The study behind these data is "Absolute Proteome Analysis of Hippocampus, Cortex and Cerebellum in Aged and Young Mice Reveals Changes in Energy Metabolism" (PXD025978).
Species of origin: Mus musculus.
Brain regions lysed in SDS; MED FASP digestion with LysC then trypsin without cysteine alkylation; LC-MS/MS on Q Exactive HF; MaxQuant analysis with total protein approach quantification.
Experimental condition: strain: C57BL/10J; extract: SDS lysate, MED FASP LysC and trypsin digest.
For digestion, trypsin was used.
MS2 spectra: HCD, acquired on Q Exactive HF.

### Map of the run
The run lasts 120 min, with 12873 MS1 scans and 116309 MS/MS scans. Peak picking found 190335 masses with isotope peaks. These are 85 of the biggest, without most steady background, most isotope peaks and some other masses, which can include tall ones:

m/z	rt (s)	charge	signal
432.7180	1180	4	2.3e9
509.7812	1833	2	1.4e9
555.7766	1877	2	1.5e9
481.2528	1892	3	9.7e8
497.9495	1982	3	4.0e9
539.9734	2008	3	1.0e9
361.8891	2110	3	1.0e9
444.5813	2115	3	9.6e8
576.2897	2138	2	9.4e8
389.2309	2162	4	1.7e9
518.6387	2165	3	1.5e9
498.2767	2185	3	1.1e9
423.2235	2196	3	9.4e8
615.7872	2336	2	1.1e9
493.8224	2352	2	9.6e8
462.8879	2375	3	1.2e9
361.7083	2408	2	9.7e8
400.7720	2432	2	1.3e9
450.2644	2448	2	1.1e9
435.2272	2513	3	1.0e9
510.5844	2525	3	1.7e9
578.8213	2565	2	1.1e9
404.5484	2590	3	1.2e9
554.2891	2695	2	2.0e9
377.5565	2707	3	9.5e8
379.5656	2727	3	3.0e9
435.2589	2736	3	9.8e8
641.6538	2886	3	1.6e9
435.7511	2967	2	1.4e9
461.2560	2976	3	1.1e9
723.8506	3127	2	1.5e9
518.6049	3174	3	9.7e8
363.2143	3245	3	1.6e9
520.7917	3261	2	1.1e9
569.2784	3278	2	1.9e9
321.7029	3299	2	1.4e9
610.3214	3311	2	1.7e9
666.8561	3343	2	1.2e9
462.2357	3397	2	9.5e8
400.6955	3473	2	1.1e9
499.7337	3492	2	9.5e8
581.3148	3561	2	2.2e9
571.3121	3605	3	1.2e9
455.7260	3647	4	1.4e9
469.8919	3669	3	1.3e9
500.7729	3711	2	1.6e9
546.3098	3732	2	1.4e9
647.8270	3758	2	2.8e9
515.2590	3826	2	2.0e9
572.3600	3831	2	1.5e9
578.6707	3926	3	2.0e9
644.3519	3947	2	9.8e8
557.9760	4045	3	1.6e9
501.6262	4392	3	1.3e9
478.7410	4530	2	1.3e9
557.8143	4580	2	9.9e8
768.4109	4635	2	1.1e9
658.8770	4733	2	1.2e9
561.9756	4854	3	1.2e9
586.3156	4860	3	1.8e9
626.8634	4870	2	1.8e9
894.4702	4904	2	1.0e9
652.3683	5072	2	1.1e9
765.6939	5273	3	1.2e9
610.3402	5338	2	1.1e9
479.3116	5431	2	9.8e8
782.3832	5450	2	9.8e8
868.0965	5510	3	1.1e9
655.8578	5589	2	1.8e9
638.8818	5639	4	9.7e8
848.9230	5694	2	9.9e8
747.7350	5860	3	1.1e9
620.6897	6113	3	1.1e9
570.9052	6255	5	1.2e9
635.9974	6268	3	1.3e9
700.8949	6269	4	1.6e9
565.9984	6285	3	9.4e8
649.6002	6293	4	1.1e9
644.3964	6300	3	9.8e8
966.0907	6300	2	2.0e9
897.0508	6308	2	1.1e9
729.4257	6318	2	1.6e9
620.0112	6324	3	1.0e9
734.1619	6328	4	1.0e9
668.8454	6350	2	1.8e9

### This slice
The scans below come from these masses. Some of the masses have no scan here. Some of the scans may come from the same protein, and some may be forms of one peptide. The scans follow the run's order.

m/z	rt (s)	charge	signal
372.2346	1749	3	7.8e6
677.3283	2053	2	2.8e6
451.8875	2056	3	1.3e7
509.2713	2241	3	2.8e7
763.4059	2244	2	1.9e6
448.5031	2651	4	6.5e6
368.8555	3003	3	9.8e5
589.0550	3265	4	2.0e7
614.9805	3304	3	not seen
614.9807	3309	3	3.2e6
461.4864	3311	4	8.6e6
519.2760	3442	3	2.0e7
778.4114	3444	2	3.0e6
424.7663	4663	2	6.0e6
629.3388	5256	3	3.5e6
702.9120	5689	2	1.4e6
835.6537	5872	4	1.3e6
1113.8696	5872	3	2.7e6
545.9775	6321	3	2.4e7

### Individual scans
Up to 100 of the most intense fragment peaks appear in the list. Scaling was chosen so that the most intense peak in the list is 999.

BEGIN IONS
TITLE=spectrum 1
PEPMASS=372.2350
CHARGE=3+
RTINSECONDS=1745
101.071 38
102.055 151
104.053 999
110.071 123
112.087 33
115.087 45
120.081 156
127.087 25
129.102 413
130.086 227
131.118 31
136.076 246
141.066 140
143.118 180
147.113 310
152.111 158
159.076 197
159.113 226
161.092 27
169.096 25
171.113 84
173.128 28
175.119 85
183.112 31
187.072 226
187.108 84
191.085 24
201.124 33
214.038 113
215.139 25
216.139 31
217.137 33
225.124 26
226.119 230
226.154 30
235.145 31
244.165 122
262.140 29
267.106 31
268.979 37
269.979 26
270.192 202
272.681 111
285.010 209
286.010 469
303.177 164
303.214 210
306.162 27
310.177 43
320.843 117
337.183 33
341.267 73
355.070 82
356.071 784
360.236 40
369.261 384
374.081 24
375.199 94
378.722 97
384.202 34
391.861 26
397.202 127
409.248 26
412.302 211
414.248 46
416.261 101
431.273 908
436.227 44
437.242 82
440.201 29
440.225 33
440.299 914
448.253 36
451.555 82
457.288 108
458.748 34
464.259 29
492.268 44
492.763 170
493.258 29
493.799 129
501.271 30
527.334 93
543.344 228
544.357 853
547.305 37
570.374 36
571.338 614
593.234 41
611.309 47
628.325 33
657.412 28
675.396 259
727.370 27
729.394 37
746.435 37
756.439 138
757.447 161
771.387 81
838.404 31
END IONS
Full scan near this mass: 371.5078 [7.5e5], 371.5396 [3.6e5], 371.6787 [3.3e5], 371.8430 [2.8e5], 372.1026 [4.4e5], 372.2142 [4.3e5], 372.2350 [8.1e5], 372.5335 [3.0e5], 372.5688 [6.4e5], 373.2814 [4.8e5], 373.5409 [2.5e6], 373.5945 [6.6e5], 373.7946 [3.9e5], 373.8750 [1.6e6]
Explained peaks:
104.05	M immonium
112.09	R-NH3 immonium
127.09	b(2)-NH3++
129.10	y(1)-H2O
130.09	y(1)-NH3
143.12	internal VA-CO
147.11	y(1)
171.11	internal VA
187.11	y(2)-NH3
216.14	y(4)++
270.19	b(2)
272.68	y(5)++
341.27	a(3)
360.24	y(3)
369.26	b(3)
412.30	a(4)
414.25	y(4)-NH3
431.27	y(4)
440.30	b(4)
527.33	y(5)-NH3
543.34	a(5)
544.36	y(5)
571.34	b(5)
675.40	y(6)
746.44	y(7)
Call: RIVAMIARGK
Conf.: 0.99
Source protein: AP-3 complex subunit beta-2 (Ap3b2, Q9JME5)

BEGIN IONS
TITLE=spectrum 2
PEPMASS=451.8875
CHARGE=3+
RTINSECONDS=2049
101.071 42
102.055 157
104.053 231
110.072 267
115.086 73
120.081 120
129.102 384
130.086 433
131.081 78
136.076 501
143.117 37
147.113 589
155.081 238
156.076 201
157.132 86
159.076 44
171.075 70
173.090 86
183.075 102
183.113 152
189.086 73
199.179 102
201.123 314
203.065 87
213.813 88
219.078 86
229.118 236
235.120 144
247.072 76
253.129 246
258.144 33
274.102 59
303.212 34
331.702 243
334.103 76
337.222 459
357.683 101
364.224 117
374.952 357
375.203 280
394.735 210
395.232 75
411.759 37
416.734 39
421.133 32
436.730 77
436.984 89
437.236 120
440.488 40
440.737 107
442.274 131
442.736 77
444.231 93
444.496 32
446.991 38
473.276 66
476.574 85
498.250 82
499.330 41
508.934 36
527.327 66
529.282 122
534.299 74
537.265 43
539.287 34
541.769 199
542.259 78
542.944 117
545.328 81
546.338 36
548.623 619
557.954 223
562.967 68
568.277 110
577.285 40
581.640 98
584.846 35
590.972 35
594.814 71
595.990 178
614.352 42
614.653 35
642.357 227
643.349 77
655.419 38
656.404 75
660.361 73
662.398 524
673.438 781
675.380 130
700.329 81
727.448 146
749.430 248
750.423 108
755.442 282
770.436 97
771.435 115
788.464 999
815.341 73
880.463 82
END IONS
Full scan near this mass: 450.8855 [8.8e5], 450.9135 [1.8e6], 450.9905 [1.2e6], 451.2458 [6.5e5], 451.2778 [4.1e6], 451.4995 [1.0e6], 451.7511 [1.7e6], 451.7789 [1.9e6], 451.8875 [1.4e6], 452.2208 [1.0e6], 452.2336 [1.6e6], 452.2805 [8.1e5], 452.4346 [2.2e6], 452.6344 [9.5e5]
Explained peaks:
102.06	a(1)
104.05	M immonium
129.10	y(1)-H2O
130.09	y(1)-NH3
136.08	Y immonium
147.11	y(1)
173.09	a(2)
183.08	b(2)-H2O
274.10	internal ASD
303.21	y(2)
331.70	y(5)++
334.10	internal SDM
440.74	y(7)++
498.25	y(8)++
541.77	y(9)++
568.28	y(10)-H2O++
577.29	y(10)++
662.40	y(5)
749.43	y(6)
880.46	y(7)
Call: EAASDMSPYVRK
Conf.: 0.99
Source protein: AP-3 complex subunit beta-2 (Ap3b2, Q9JME5)

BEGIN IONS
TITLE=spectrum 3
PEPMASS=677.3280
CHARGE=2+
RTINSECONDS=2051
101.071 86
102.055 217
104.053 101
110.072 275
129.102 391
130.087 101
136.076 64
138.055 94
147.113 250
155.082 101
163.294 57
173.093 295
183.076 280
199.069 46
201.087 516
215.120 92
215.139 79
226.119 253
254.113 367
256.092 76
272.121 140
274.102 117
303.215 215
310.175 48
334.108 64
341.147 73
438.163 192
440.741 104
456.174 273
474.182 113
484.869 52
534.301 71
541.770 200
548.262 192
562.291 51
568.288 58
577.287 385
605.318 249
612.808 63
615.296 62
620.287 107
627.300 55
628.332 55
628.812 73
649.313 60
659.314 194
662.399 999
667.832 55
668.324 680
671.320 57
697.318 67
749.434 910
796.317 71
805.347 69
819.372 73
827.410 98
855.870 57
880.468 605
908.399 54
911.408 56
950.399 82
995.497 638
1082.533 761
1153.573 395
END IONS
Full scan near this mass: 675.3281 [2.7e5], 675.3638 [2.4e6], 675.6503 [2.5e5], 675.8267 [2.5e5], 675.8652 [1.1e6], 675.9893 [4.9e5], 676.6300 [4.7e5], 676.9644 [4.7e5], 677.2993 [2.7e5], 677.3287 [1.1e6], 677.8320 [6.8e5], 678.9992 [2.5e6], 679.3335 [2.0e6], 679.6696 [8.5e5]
The same neutral mass as scan 2, in a different charge state and at about the same time. The peaks in common include that scan's y(1), y(2), y(5), y(6), y(7), y(7)++, y(9)++ and y(10)++.
Explained peaks:
102.06	a(1)
104.05	M immonium
129.10	y(1)-H2O
130.09	y(1)-NH3
136.08	Y immonium
147.11	y(1)
173.09	a(2)
183.08	b(2)-H2O
201.09	b(2)
254.11	b(3)-H2O
256.09	internal ASD-H2O
272.12	b(3)
274.10	internal ASD
303.22	y(2)
334.11	internal SDM
341.15	b(4)-H2O
440.74	y(7)++
456.17	b(5)-H2O
474.18	b(5)
541.77	y(9)++
568.29	y(10)-H2O++
577.29	y(10)++
612.81	y(11)++
662.40	y(5)
668.32	precursor-H2O++
749.43	y(6)
880.47	y(7)
995.50	y(8)
1082.53	y(9)
1153.57	y(10)
Call: EAASDMSPYVRK
Conf.: 0.99
Source protein: AP-3 complex subunit beta-2 (Ap3b2, Q9JME5)

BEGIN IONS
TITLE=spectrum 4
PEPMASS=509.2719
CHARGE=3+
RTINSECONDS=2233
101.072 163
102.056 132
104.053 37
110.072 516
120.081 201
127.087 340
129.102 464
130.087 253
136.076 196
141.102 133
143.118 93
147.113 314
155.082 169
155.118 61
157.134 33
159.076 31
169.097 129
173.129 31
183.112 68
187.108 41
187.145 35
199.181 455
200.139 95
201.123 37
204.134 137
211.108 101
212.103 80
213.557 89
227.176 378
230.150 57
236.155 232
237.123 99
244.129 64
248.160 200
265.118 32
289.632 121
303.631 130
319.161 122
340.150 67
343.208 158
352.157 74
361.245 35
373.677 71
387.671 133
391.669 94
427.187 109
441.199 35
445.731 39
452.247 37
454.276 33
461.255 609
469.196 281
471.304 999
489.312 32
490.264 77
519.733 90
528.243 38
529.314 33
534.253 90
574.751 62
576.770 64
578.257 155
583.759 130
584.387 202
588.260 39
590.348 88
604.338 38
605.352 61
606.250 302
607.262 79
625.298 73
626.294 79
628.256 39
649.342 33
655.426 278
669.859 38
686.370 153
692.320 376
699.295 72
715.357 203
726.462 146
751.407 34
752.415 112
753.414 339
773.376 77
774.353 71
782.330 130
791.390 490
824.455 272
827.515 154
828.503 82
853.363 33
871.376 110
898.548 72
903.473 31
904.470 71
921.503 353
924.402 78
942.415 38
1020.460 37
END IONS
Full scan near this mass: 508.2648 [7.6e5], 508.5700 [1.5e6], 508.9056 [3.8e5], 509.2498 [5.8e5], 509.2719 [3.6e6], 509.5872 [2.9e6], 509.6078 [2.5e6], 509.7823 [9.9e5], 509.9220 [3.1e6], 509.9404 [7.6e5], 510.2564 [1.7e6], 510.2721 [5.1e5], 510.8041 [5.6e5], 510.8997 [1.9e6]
Explained peaks:
102.06	E immonium
127.09	a(2)
129.10	y(1)-H2O
130.09	y(1)-NH3
147.11	y(1)
155.08	b(2)
212.10	b(3)
236.16	y(4)++
244.13	internal AAT
454.28	y(4)-NH3
471.30	y(4)
490.26	y(15)+++
584.39	y(5)
628.26	b(7)
649.34	y(13)-NH3++
655.43	y(6)
686.37	y(14)++
699.30	b(8)
726.46	y(7)
782.33	b(9)-H2O
827.52	y(8)
853.36	b(10)-H2O
871.38	b(10)
898.55	y(9)
924.40	b(11)-H2O
942.42	b(11)
Call: GPGSEEAATAALPARK
Conf.: 0.99
Source protein: AP-3 complex subunit beta-2 (Ap3b2, Q9JME5)

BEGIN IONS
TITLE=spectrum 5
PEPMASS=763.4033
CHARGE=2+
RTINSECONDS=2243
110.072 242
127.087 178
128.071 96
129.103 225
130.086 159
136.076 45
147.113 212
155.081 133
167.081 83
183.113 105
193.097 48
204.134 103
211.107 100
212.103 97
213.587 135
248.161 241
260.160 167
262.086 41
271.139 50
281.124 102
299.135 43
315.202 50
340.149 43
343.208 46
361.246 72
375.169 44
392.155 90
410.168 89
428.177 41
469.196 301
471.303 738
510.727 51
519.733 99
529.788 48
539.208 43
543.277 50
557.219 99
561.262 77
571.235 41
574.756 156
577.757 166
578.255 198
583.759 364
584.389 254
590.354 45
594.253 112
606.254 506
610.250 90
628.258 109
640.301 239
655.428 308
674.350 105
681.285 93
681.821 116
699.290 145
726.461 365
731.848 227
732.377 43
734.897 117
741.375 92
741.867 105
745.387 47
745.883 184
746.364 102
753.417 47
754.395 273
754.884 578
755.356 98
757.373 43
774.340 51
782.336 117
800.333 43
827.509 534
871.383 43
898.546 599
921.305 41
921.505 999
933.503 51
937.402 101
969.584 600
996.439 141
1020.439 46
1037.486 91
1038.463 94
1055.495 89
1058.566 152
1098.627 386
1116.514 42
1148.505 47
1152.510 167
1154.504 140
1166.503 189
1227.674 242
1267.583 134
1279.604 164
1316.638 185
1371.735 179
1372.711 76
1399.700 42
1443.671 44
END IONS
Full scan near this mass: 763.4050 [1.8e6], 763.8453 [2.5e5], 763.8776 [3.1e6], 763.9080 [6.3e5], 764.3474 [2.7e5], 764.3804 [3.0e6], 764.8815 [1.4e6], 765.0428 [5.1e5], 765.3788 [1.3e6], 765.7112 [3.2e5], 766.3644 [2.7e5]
Same neutral mass as scan 4, at another charge and at about the same time. Recurring here: that scan's b(10), y(1), y(4), y(5), y(6), y(7), y(8) and y(9).
Explained peaks:
127.09	a(2)
129.10	y(1)-H2O
130.09	y(1)-NH3
147.11	y(1)
155.08	b(2)
212.10	b(3)
271.14	a(4)
281.12	b(4)-H2O
299.14	b(4)
410.17	b(5)-H2O
428.18	b(5)
471.30	y(4)
539.21	b(6)-H2O
557.22	b(6)
571.24	internal PGSEEA
584.39	y(5)
610.25	b(7)-H2O
628.26	b(7)
655.43	y(6)
681.29	b(8)-H2O
699.29	b(8)
726.46	y(7)
734.90	y(15)++
754.40	precursor-H2O++
754.88	precursor-NH3++
782.34	b(9)-H2O
827.51	y(8)
871.38	b(10)
898.55	y(9)
969.58	y(10)
1037.49	b(12)-H2O
1055.50	b(12)
1098.63	y(11)
1227.67	y(12)
Call: GPGSEEAATAALPARK
Conf.: 0.99
Source protein: AP-3 complex subunit beta-2 (Ap3b2, Q9JME5)

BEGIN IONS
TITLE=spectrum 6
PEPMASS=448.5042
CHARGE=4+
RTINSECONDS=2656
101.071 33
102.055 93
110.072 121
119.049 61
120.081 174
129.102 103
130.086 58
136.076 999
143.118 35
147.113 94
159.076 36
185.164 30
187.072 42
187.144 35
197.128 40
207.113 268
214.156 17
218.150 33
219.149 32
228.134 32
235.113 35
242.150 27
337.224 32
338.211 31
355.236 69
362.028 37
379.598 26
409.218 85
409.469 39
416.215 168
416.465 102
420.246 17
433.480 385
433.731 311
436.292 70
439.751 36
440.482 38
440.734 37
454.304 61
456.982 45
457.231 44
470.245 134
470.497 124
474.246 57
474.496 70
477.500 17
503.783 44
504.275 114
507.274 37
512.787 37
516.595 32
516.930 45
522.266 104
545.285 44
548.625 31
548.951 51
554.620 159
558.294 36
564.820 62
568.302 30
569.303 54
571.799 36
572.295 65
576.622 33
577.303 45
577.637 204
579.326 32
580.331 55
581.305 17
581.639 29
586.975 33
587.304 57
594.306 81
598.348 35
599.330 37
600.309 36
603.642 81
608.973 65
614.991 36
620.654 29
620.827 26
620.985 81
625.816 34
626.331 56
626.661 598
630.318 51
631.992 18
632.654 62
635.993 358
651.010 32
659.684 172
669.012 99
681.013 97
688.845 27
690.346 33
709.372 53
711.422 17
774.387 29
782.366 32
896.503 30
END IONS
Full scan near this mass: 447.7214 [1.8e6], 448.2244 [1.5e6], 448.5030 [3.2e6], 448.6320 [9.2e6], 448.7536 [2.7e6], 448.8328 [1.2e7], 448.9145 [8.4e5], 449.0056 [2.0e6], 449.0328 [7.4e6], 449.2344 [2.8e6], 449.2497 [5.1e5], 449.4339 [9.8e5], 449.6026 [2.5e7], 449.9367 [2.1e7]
Explained peaks:
101.07	a(1)
102.06	E immonium
110.07	H immonium
129.10	y(1)-H2O
130.09	y(1)-NH3
147.11	y(1)
214.16	a(2)
218.15	y(2)
242.15	b(2)
337.22	b(3)-H2O
338.21	b(3)-NH3
355.24	b(3)
420.25	y(8)++
436.29	b(4)-H2O
439.75	y(9)-H2O++
454.30	b(4)
503.78	y(10)-H2O++
504.28	y(10)-NH3++
512.79	y(10)++
568.30	y(11)-H2O++
577.30	y(11)++
580.33	y(5)-H2O
581.31	y(5)-NH3
598.35	y(5)
620.83	y(12)++
711.42	y(6)
896.50	y(9)
Call: QLIVPSEQGGALSRHAK
Conf.: 0.90
Source protein: AP-3 complex subunit beta-2 (Ap3b2, Q9JME5)

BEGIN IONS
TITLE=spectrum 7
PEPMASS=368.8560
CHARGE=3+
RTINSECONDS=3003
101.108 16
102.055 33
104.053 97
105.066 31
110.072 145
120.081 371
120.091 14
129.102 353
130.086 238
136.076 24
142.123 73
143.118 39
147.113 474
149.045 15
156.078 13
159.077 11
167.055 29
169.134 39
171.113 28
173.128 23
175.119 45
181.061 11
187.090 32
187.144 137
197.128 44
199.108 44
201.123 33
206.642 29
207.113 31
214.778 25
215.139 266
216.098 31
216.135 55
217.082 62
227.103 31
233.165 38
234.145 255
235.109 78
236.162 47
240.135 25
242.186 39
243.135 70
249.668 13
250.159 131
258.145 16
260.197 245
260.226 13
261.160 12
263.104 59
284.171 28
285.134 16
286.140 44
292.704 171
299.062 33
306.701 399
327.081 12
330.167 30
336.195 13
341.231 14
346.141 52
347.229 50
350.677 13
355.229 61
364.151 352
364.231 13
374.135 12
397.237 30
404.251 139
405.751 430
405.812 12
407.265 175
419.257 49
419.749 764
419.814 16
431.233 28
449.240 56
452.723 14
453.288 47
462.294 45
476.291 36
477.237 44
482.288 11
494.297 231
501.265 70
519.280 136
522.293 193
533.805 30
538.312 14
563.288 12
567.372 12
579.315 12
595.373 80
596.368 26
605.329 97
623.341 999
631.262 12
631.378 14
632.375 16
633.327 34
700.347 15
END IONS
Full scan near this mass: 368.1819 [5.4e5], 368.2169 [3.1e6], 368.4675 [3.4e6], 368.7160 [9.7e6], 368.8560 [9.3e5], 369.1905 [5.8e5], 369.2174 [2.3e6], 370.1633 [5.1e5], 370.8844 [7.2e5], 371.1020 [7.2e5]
Explained peaks:
101.11	K immonium
110.07	H immonium
120.08	F immonium
129.10	y(1)-H2O
130.09	y(1)-NH3
147.11	y(1)
173.13	a(2)
201.12	b(2)
240.14	b(3)-H2O
258.15	b(3)
350.68	y(6)++
452.72	y(8)++
563.29	y(5)
700.35	y(6)
Call: LSGFHVCVDK
Conf.: 0.95
Source protein: EEF1A lysine methyltransferase 2 (Eef1akmt2, Q9D853)

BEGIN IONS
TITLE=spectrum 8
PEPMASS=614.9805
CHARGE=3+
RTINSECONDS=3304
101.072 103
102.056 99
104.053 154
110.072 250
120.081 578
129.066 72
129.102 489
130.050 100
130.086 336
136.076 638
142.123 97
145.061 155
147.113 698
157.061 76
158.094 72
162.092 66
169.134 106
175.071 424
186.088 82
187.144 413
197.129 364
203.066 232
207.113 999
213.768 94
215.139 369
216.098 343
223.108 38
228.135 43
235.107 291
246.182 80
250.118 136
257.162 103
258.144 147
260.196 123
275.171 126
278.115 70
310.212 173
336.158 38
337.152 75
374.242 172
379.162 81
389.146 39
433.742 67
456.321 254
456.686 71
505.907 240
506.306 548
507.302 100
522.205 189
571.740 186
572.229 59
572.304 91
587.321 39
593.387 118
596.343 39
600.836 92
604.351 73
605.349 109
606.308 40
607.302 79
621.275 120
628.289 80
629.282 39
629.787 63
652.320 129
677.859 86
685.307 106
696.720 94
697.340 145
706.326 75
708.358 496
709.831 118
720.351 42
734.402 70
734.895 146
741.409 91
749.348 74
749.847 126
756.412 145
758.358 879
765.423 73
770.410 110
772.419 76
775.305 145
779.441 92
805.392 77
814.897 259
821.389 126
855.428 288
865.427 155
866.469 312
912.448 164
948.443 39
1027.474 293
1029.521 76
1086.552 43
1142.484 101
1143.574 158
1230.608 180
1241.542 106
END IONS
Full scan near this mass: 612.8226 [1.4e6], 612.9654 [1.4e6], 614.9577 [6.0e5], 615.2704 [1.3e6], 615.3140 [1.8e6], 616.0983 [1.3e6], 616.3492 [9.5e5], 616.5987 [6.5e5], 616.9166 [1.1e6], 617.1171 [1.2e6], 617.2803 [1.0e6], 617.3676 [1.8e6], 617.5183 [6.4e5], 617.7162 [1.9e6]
Explained peaks:
101.07	Q immonium
104.05	M immonium
110.07	H immonium
129.10	y(1)-H2O
130.09	y(1)-NH3
147.11	y(1)
187.14	a(2)
197.13	b(2)-H2O
215.14	b(2)
257.16	y(2)-H2O
258.14	y(2)-NH3
275.17	y(2)
310.21	b(3)-H2O
374.24	y(3)
505.91	y(13)+++
587.32	y(5)-NH3
604.35	y(5)
652.32	y(11)++
709.83	y(12)++
741.41	y(6)
749.35	y(13)-H2O++
749.85	y(13)-NH3++
758.36	y(13)++
814.90	y(14)++
865.43	y(15)++
Call: LTLPDTCRSDHMVVQK
Conf.: 0.99
Source protein: AP-3 complex subunit beta-2 (Ap3b2, Q9JME5)

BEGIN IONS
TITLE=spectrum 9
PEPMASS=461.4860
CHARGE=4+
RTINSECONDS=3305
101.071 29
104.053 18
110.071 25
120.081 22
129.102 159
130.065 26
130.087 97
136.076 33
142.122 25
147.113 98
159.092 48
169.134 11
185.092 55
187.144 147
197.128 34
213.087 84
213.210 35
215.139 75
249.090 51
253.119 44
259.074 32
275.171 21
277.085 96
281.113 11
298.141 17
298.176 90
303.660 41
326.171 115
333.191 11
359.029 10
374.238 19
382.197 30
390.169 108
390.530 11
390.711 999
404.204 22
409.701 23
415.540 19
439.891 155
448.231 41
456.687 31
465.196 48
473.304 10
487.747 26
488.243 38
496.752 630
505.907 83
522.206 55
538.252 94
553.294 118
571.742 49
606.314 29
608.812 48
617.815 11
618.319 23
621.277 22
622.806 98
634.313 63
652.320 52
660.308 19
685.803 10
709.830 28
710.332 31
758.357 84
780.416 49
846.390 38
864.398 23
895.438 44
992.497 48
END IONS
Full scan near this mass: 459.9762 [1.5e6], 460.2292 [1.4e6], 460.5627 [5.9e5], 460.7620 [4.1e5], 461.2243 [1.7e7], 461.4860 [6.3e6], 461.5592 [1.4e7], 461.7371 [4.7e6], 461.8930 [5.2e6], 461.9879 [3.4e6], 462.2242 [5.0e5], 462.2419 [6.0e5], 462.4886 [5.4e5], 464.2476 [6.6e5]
Same neutral mass as scan 8, at another charge and at about the same time. Shared peaks include scan 8's b(2), y(1), y(2), y(3), y(11)++, y(12)++, y(13)++ and y(13)+++.
Explained peaks:
101.07	Q immonium
104.05	M immonium
110.07	H immonium
129.10	y(1)-H2O
130.09	y(1)-NH3
147.11	y(1)
187.14	a(2)
197.13	b(2)-H2O
215.14	b(2)
275.17	y(2)
374.24	y(3)
473.30	y(4)
505.91	y(13)+++
652.32	y(11)++
709.83	y(12)++
710.33	y(12)++ isotope
758.36	y(13)++
Call: LTLPDTCRSDHMVVQK
Conf.: 0.99
Source protein: AP-3 complex subunit beta-2 (Ap3b2, Q9JME5)
Probably co-isolated: M[Oxidation]ELPDYRQWK (3+, m/z 461.22): b(2) 277.09, y(2) 333.19, b(3) 390.17, y(5) 780.42, y(6) 895.44, y(7) 992.50

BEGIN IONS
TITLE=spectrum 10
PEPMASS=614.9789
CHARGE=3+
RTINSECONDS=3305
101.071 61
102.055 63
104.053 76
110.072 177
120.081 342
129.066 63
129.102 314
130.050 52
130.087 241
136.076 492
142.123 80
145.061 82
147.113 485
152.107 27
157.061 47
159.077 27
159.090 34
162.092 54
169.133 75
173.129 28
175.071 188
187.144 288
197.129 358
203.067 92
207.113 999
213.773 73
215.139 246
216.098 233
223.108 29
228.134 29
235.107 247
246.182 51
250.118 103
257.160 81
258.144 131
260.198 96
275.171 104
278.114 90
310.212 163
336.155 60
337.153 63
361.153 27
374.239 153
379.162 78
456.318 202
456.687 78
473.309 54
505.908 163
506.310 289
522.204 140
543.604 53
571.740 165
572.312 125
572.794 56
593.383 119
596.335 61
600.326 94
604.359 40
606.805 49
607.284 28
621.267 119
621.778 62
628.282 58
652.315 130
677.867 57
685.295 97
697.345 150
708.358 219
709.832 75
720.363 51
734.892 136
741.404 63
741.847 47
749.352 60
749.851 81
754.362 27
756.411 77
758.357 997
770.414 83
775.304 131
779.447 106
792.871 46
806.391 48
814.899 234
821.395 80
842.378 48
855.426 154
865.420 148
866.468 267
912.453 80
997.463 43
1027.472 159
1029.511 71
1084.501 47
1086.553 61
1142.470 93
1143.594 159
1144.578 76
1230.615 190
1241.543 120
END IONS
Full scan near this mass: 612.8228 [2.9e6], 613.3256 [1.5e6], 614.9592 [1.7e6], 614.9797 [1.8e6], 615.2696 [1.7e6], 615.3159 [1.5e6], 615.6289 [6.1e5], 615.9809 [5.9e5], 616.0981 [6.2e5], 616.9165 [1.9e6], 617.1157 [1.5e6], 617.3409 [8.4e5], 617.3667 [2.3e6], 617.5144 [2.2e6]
Same neutral mass as scan 9, at another charge and at about the same time. Shared peaks include scan 9's y(1), y(2), y(3), y(4), y(11)++, y(12)++, y(13)++ and y(13)+++.
Explained peaks:
101.07	Q immonium
104.05	M immonium
110.07	H immonium
129.10	y(1)-H2O
130.09	y(1)-NH3
147.11	y(1)
187.14	a(2)
197.13	b(2)-H2O
215.14	b(2)
257.16	y(2)-H2O
258.14	y(2)-NH3
275.17	y(2)
310.21	b(3)-H2O
374.24	y(3)
473.31	y(4)
505.91	y(13)+++
543.60	y(14)+++
652.32	y(11)++
709.83	y(12)++
741.40	y(6)
749.35	y(13)-H2O++
749.85	y(13)-NH3++
758.36	y(13)++
806.39	y(14)-NH3++
814.90	y(14)++
865.42	y(15)++
1084.50	b(10)-H2O
Call: LTLPDTCRSDHMVVQK
Conf.: 0.99
Source protein: AP-3 complex subunit beta-2 (Ap3b2, Q9JME5)

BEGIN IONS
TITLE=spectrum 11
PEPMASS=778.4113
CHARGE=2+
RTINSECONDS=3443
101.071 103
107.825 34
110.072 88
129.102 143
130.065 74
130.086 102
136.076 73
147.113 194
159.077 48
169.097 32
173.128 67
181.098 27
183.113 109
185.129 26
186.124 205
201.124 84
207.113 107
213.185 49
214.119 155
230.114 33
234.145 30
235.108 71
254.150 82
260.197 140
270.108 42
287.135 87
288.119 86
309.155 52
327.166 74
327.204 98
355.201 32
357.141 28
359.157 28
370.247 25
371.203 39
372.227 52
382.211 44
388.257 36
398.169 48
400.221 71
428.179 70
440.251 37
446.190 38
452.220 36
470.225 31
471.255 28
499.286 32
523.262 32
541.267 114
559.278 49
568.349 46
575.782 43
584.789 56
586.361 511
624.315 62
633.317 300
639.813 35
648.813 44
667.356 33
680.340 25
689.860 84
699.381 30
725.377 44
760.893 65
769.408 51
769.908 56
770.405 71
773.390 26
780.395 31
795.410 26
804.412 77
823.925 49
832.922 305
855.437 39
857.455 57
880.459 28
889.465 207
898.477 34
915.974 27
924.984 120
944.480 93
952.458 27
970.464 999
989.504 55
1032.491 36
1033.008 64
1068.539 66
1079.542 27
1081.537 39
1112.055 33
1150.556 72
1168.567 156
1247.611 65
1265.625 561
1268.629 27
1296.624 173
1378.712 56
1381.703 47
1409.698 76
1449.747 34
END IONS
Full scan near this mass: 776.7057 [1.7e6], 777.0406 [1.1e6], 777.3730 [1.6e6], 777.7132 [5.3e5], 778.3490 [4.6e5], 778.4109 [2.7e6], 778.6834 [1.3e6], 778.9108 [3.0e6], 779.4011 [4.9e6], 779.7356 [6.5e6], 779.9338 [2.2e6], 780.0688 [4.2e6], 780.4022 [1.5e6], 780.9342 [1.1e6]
Explained peaks:
101.07	Q immonium
129.10	y(1)-H2O
130.09	y(1)-NH3
136.08	Y immonium
147.11	y(1)
207.11	a(2)
235.11	b(2)
260.20	y(2)
309.16	internal PTQ-H2O
327.17	internal PTQ
370.25	y(3)-H2O
388.26	y(3)
398.17	b(3)
440.25	internal PTQI
568.35	y(5)-H2O
575.78	b(10)-H2O++
584.79	b(10)++
586.36	y(5)
639.81	b(11)-H2O++
648.81	b(11)++
667.36	b(5)
769.41	precursor-H2O++
769.91	precursor-H2O++ isotope
770.41	precursor-H2O++ 2nd isotope
855.44	b(7)
889.47	y(8)
952.46	b(8)-H2O
970.46	b(8)
1150.56	b(10)-H2O
1168.57	b(10)
1268.63	a(11)
1296.62	b(11)
1409.70	b(12)
Call: SFYIRSTDPTQIK
Conf.: 0.99
Source protein: AP-3 complex subunit beta-2 (Ap3b2, Q9JME5)
Probably co-isolated: LSASEALGSAALPSHSSAISQHSK (3+, m/z 779.40): b(2) 201.12, y(2) 234.15, y(3) 371.20, y(6) 699.38, y(8) 857.46, y(9) 944.48, y(10) 1081.54, y(12) 1265.63, y(13) 1378.71, y(14) 1449.75

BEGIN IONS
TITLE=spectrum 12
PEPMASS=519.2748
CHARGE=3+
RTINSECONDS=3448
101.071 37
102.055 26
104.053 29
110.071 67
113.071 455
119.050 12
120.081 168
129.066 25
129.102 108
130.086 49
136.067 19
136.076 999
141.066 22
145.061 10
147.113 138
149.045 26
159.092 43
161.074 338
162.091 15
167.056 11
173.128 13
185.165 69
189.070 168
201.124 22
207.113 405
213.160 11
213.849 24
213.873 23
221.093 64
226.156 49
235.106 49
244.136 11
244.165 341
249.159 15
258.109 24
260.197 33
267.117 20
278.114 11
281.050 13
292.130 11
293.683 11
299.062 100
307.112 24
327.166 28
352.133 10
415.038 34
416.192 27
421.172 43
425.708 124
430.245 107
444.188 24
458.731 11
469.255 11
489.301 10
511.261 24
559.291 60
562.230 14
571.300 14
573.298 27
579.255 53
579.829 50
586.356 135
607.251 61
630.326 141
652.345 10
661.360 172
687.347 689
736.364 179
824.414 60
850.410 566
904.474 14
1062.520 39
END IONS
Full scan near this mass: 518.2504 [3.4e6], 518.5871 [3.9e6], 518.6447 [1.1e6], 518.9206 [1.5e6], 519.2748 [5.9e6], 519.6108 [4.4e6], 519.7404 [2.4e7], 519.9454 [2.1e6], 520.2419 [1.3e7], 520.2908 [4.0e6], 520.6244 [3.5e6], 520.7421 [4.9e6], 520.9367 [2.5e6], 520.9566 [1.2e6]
The same neutral mass as scan 11, in a different charge state and at about the same time. Shared peaks include scan 11's b(2), y(1), y(2) and y(5).
Explained peaks:
101.07	Q immonium
120.08	F immonium
129.10	y(1)-H2O
130.09	y(1)-NH3
136.08	Y immonium
147.11	y(1)
207.11	a(2)
235.11	b(2)
260.20	y(2)
293.68	y(5)++
327.17	internal PTQ
489.30	y(4)
511.26	b(4)
579.83	y(10)++
586.36	y(5)
652.35	y(11)-H2O++
661.36	y(11)++
Call: SFYIRSTDPTQIK
Conf.: 0.99
Source protein: AP-3 complex subunit beta-2 (Ap3b2, Q9JME5)
Probably co-isolated: GMYGAEWPK (2+, m/z 519.74): b(2) 189.07, y(2) 244.17, b(3) 352.13, y(3) 430.25, y(4) 559.29, y(5) 630.33, y(6) 687.35, y(7) 850.41

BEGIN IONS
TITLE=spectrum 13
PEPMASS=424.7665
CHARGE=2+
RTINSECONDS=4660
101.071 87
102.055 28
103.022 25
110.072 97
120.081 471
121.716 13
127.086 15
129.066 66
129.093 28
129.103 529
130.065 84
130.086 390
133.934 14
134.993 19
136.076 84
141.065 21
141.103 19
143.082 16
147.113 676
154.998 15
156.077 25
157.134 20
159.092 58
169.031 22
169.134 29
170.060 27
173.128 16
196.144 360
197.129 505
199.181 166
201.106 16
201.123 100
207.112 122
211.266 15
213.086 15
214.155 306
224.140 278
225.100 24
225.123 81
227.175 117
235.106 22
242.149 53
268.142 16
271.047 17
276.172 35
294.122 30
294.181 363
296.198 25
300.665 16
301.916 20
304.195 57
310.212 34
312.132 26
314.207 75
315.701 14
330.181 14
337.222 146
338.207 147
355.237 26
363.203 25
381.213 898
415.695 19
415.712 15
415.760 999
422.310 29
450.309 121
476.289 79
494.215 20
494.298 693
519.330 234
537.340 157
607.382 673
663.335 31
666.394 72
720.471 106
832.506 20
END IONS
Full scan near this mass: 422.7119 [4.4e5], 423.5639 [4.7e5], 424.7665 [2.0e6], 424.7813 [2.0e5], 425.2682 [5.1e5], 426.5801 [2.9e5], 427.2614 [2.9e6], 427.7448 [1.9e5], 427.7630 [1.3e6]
Explained peaks: none
Call: not identified

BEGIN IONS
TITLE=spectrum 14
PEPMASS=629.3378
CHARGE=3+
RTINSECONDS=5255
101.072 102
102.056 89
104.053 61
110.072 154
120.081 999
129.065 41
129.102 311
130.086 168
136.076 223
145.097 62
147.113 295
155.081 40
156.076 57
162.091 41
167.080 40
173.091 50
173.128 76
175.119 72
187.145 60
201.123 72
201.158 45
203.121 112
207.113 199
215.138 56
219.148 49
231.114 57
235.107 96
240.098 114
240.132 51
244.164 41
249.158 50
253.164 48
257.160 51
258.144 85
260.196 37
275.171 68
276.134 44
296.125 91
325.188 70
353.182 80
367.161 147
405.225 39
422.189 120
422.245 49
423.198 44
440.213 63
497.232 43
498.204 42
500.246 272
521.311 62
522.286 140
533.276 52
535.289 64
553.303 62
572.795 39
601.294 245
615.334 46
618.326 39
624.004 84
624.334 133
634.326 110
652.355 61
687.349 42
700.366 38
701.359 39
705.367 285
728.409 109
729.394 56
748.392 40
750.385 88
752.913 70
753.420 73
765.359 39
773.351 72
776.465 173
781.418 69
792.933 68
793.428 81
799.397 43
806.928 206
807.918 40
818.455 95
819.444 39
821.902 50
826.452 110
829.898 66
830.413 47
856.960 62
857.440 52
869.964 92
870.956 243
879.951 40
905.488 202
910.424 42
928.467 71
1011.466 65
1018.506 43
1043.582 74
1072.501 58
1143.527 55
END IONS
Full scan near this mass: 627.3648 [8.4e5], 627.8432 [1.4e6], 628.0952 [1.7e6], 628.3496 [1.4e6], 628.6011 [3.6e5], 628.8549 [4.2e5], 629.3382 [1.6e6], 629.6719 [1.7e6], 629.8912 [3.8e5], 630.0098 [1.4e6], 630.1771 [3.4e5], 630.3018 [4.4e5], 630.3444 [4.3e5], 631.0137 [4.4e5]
Explained peaks:
101.07	Q immonium
120.08	F immonium
129.10	y(1)-H2O
130.09	y(1)-NH3
147.11	y(1)
207.11	a(2)
235.11	b(2)
257.16	y(2)-H2O
258.14	y(2)-NH3
275.17	y(2)
422.25	y(3)
497.23	b(10)-H2O++
521.31	y(4)
752.91	y(15)++
753.42	y(15)++ isotope
776.47	y(7)
826.45	y(16)++
869.96	y(17)++
910.42	b(9)
1011.47	b(10)
Call: FSFGGRSGNTVAALVFQK
Conf.: 0.99
Source protein: EEF1A lysine methyltransferase 2 (Eef1akmt2, Q9D853)

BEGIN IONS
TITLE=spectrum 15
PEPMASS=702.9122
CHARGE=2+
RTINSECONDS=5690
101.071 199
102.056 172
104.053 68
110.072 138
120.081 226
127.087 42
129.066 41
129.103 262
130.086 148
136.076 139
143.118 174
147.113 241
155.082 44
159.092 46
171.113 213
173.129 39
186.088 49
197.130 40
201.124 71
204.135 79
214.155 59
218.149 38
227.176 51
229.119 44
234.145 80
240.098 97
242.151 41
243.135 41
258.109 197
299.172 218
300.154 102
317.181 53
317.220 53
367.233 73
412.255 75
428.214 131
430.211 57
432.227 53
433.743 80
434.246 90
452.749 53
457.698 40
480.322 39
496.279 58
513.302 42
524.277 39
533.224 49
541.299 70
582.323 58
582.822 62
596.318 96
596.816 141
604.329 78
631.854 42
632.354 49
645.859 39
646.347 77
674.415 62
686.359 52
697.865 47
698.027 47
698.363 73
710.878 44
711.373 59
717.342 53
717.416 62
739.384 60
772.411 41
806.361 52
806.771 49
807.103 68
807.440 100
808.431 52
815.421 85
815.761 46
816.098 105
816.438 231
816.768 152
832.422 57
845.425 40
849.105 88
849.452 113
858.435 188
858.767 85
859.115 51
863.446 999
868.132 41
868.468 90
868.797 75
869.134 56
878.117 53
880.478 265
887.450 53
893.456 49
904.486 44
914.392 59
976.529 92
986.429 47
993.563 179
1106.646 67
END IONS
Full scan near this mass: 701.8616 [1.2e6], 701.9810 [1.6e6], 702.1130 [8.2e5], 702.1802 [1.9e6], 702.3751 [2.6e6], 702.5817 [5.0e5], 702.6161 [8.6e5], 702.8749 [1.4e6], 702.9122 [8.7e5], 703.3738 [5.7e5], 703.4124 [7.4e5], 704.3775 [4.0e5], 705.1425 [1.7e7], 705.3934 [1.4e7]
Explained peaks:
101.07	Q immonium
102.06	E immonium
129.10	y(1)-H2O
130.09	y(1)-NH3
136.08	Y immonium
143.12	a(2)
147.11	y(1)
171.11	b(2)
299.17	b(3)
412.26	b(4)
432.23	y(7)-NH3++
604.33	y(5)
717.42	y(6)
863.45	y(7)-NH3
880.48	y(7)
976.53	y(8)-NH3
993.56	y(8)
1106.65	y(9)
Call: LGQLLYLTNLEK
Conf.: 0.99
Source protein: E3 ubiquitin-protein ligase SHPRH (Shprh, Q7TPQ3)

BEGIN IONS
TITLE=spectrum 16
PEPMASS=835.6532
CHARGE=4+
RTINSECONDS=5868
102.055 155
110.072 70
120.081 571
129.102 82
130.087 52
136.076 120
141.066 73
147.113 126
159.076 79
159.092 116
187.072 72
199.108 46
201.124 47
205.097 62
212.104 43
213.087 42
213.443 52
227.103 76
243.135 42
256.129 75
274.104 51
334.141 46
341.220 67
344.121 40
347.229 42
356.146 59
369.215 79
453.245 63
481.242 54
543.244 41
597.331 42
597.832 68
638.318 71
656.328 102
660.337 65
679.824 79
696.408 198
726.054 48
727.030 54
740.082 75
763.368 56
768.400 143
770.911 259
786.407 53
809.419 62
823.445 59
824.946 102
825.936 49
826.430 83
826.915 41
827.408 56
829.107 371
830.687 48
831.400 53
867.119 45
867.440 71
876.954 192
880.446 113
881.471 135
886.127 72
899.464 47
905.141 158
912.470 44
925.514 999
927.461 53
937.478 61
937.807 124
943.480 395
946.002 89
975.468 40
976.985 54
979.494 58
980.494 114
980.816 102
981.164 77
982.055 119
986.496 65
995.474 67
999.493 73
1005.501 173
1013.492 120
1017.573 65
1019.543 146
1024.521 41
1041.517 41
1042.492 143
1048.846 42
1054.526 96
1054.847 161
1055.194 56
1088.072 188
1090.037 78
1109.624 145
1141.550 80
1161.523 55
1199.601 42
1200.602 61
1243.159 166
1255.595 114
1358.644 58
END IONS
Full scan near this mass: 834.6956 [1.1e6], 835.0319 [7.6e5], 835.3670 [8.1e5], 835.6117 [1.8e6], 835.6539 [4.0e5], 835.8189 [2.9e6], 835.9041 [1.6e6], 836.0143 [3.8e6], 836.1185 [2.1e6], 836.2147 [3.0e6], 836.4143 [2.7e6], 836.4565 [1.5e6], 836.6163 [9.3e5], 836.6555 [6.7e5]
Explained peaks:
102.06	E immonium
129.10	y(1)-H2O
130.09	y(1)-NH3
136.08	Y immonium
147.11	y(1)
159.09	W immonium
212.10	b(3)-H2O
660.34	y(5)
727.03	y(19)+++
763.37	b(7)
770.91	y(13)++
827.41	y(21)+++
831.40	precursor-NH3++++
876.95	y(15)++
912.47	y(16)++
976.99	y(17)++
1041.52	y(18)++
1090.04	y(19)++
1161.52	b(10)
Call: ATGYQELPDWPEEAPDPSVRNVEVPEWTK
Conf.: 0.90
Source protein: AP-3 complex subunit beta-2 (Ap3b2, Q9JME5)

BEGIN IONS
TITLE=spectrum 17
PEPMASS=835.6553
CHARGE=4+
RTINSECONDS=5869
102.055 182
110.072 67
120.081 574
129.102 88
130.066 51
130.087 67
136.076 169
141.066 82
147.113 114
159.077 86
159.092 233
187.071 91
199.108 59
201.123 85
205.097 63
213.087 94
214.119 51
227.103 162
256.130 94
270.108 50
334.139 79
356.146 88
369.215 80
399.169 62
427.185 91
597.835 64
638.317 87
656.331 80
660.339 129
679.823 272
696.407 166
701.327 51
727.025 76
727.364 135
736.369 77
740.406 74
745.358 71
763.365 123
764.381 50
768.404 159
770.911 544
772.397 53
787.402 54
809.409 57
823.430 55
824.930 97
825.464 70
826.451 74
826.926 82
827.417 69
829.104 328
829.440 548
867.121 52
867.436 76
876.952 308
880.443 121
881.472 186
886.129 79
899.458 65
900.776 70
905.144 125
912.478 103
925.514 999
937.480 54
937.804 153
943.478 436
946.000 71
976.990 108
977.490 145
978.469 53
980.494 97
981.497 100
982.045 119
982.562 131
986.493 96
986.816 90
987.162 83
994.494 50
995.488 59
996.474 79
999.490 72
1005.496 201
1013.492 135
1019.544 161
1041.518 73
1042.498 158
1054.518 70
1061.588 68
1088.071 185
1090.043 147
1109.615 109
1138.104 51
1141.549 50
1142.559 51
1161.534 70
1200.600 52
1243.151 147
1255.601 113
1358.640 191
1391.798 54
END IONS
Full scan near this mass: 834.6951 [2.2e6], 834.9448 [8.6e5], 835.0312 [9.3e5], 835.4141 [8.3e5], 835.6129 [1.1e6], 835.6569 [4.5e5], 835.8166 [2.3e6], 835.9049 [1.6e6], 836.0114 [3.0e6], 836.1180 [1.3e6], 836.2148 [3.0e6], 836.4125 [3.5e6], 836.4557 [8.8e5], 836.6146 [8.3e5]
The same precursor as scan 16 and at about the same time. The peaks in common include that scan's y(5), y(13)++, y(15)++, y(16)++, y(17)++, y(18)++, y(19)++ and y(19)+++.
Explained peaks:
102.06	E immonium
129.10	y(1)-H2O
130.09	y(1)-NH3
136.08	Y immonium
147.11	y(1)
159.09	W immonium
660.34	y(5)
727.03	y(19)+++
727.36	y(19)+++ isotope
745.36	b(7)-H2O
763.37	b(7)
770.91	y(13)++
876.95	y(15)++
912.48	y(16)++
976.99	y(17)++
977.49	y(17)++ isotope
1041.52	y(18)++
1090.04	y(19)++
1161.53	b(10)
Call: ATGYQELPDWPEEAPDPSVRNVEVPEWTK
Conf.: 0.90
Source protein: AP-3 complex subunit beta-2 (Ap3b2, Q9JME5)

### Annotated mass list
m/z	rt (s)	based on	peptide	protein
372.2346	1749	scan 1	RIVAMIARGK	Ap3b2
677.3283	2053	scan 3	EAASDMSPYVRK	Ap3b2
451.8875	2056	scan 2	EAASDMSPYVRK	Ap3b2
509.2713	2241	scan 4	GPGSEEAATAALPARK	Ap3b2
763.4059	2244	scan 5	GPGSEEAATAALPARK	Ap3b2
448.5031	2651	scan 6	QLIVPSEQGGALSRHAK	Ap3b2
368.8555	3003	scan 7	LSGFHVCVDK	Eef1akmt2
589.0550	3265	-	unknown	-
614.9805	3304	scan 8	LTLPDTCRSDHMVVQK	Ap3b2
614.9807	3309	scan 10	LTLPDTCRSDHMVVQK	Ap3b2
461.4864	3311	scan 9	LTLPDTCRSDHMVVQK	Ap3b2
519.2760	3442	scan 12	SFYIRSTDPTQIK	Ap3b2
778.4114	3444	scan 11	SFYIRSTDPTQIK	Ap3b2
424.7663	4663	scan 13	unknown	-
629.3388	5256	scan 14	FSFGGRSGNTVAALVFQK	Eef1akmt2
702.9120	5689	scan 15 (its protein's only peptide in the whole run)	LGQLLYLTNLEK	Shprh (rests on one peptide)
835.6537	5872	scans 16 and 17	ATGYQELPDWPEEAPDPSVRNVEVPEWTK	Ap3b2
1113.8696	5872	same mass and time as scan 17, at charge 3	ATGYQELPDWPEEAPDPSVRNVEVPEWTK	Ap3b2
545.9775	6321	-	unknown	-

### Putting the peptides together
- Scans 1, 2, 3, 4, 5, 6, 8, 9, 10, 11, 12, 16 and 17: 7 peptides of AP-3 complex subunit beta-2 (Ap3b2, Q9JME5). These scans cover residues 60-69, 152-163, 279-294, 379-391, 584-600, 635-663 and 999-1014 of its 1082 residues.
- Scans 7 and 14: 2 peptides of EEF1A lysine methyltransferase 2 (Eef1akmt2, Q9D853). These scans cover residues 144-153 and 218-235 of its 244 residues.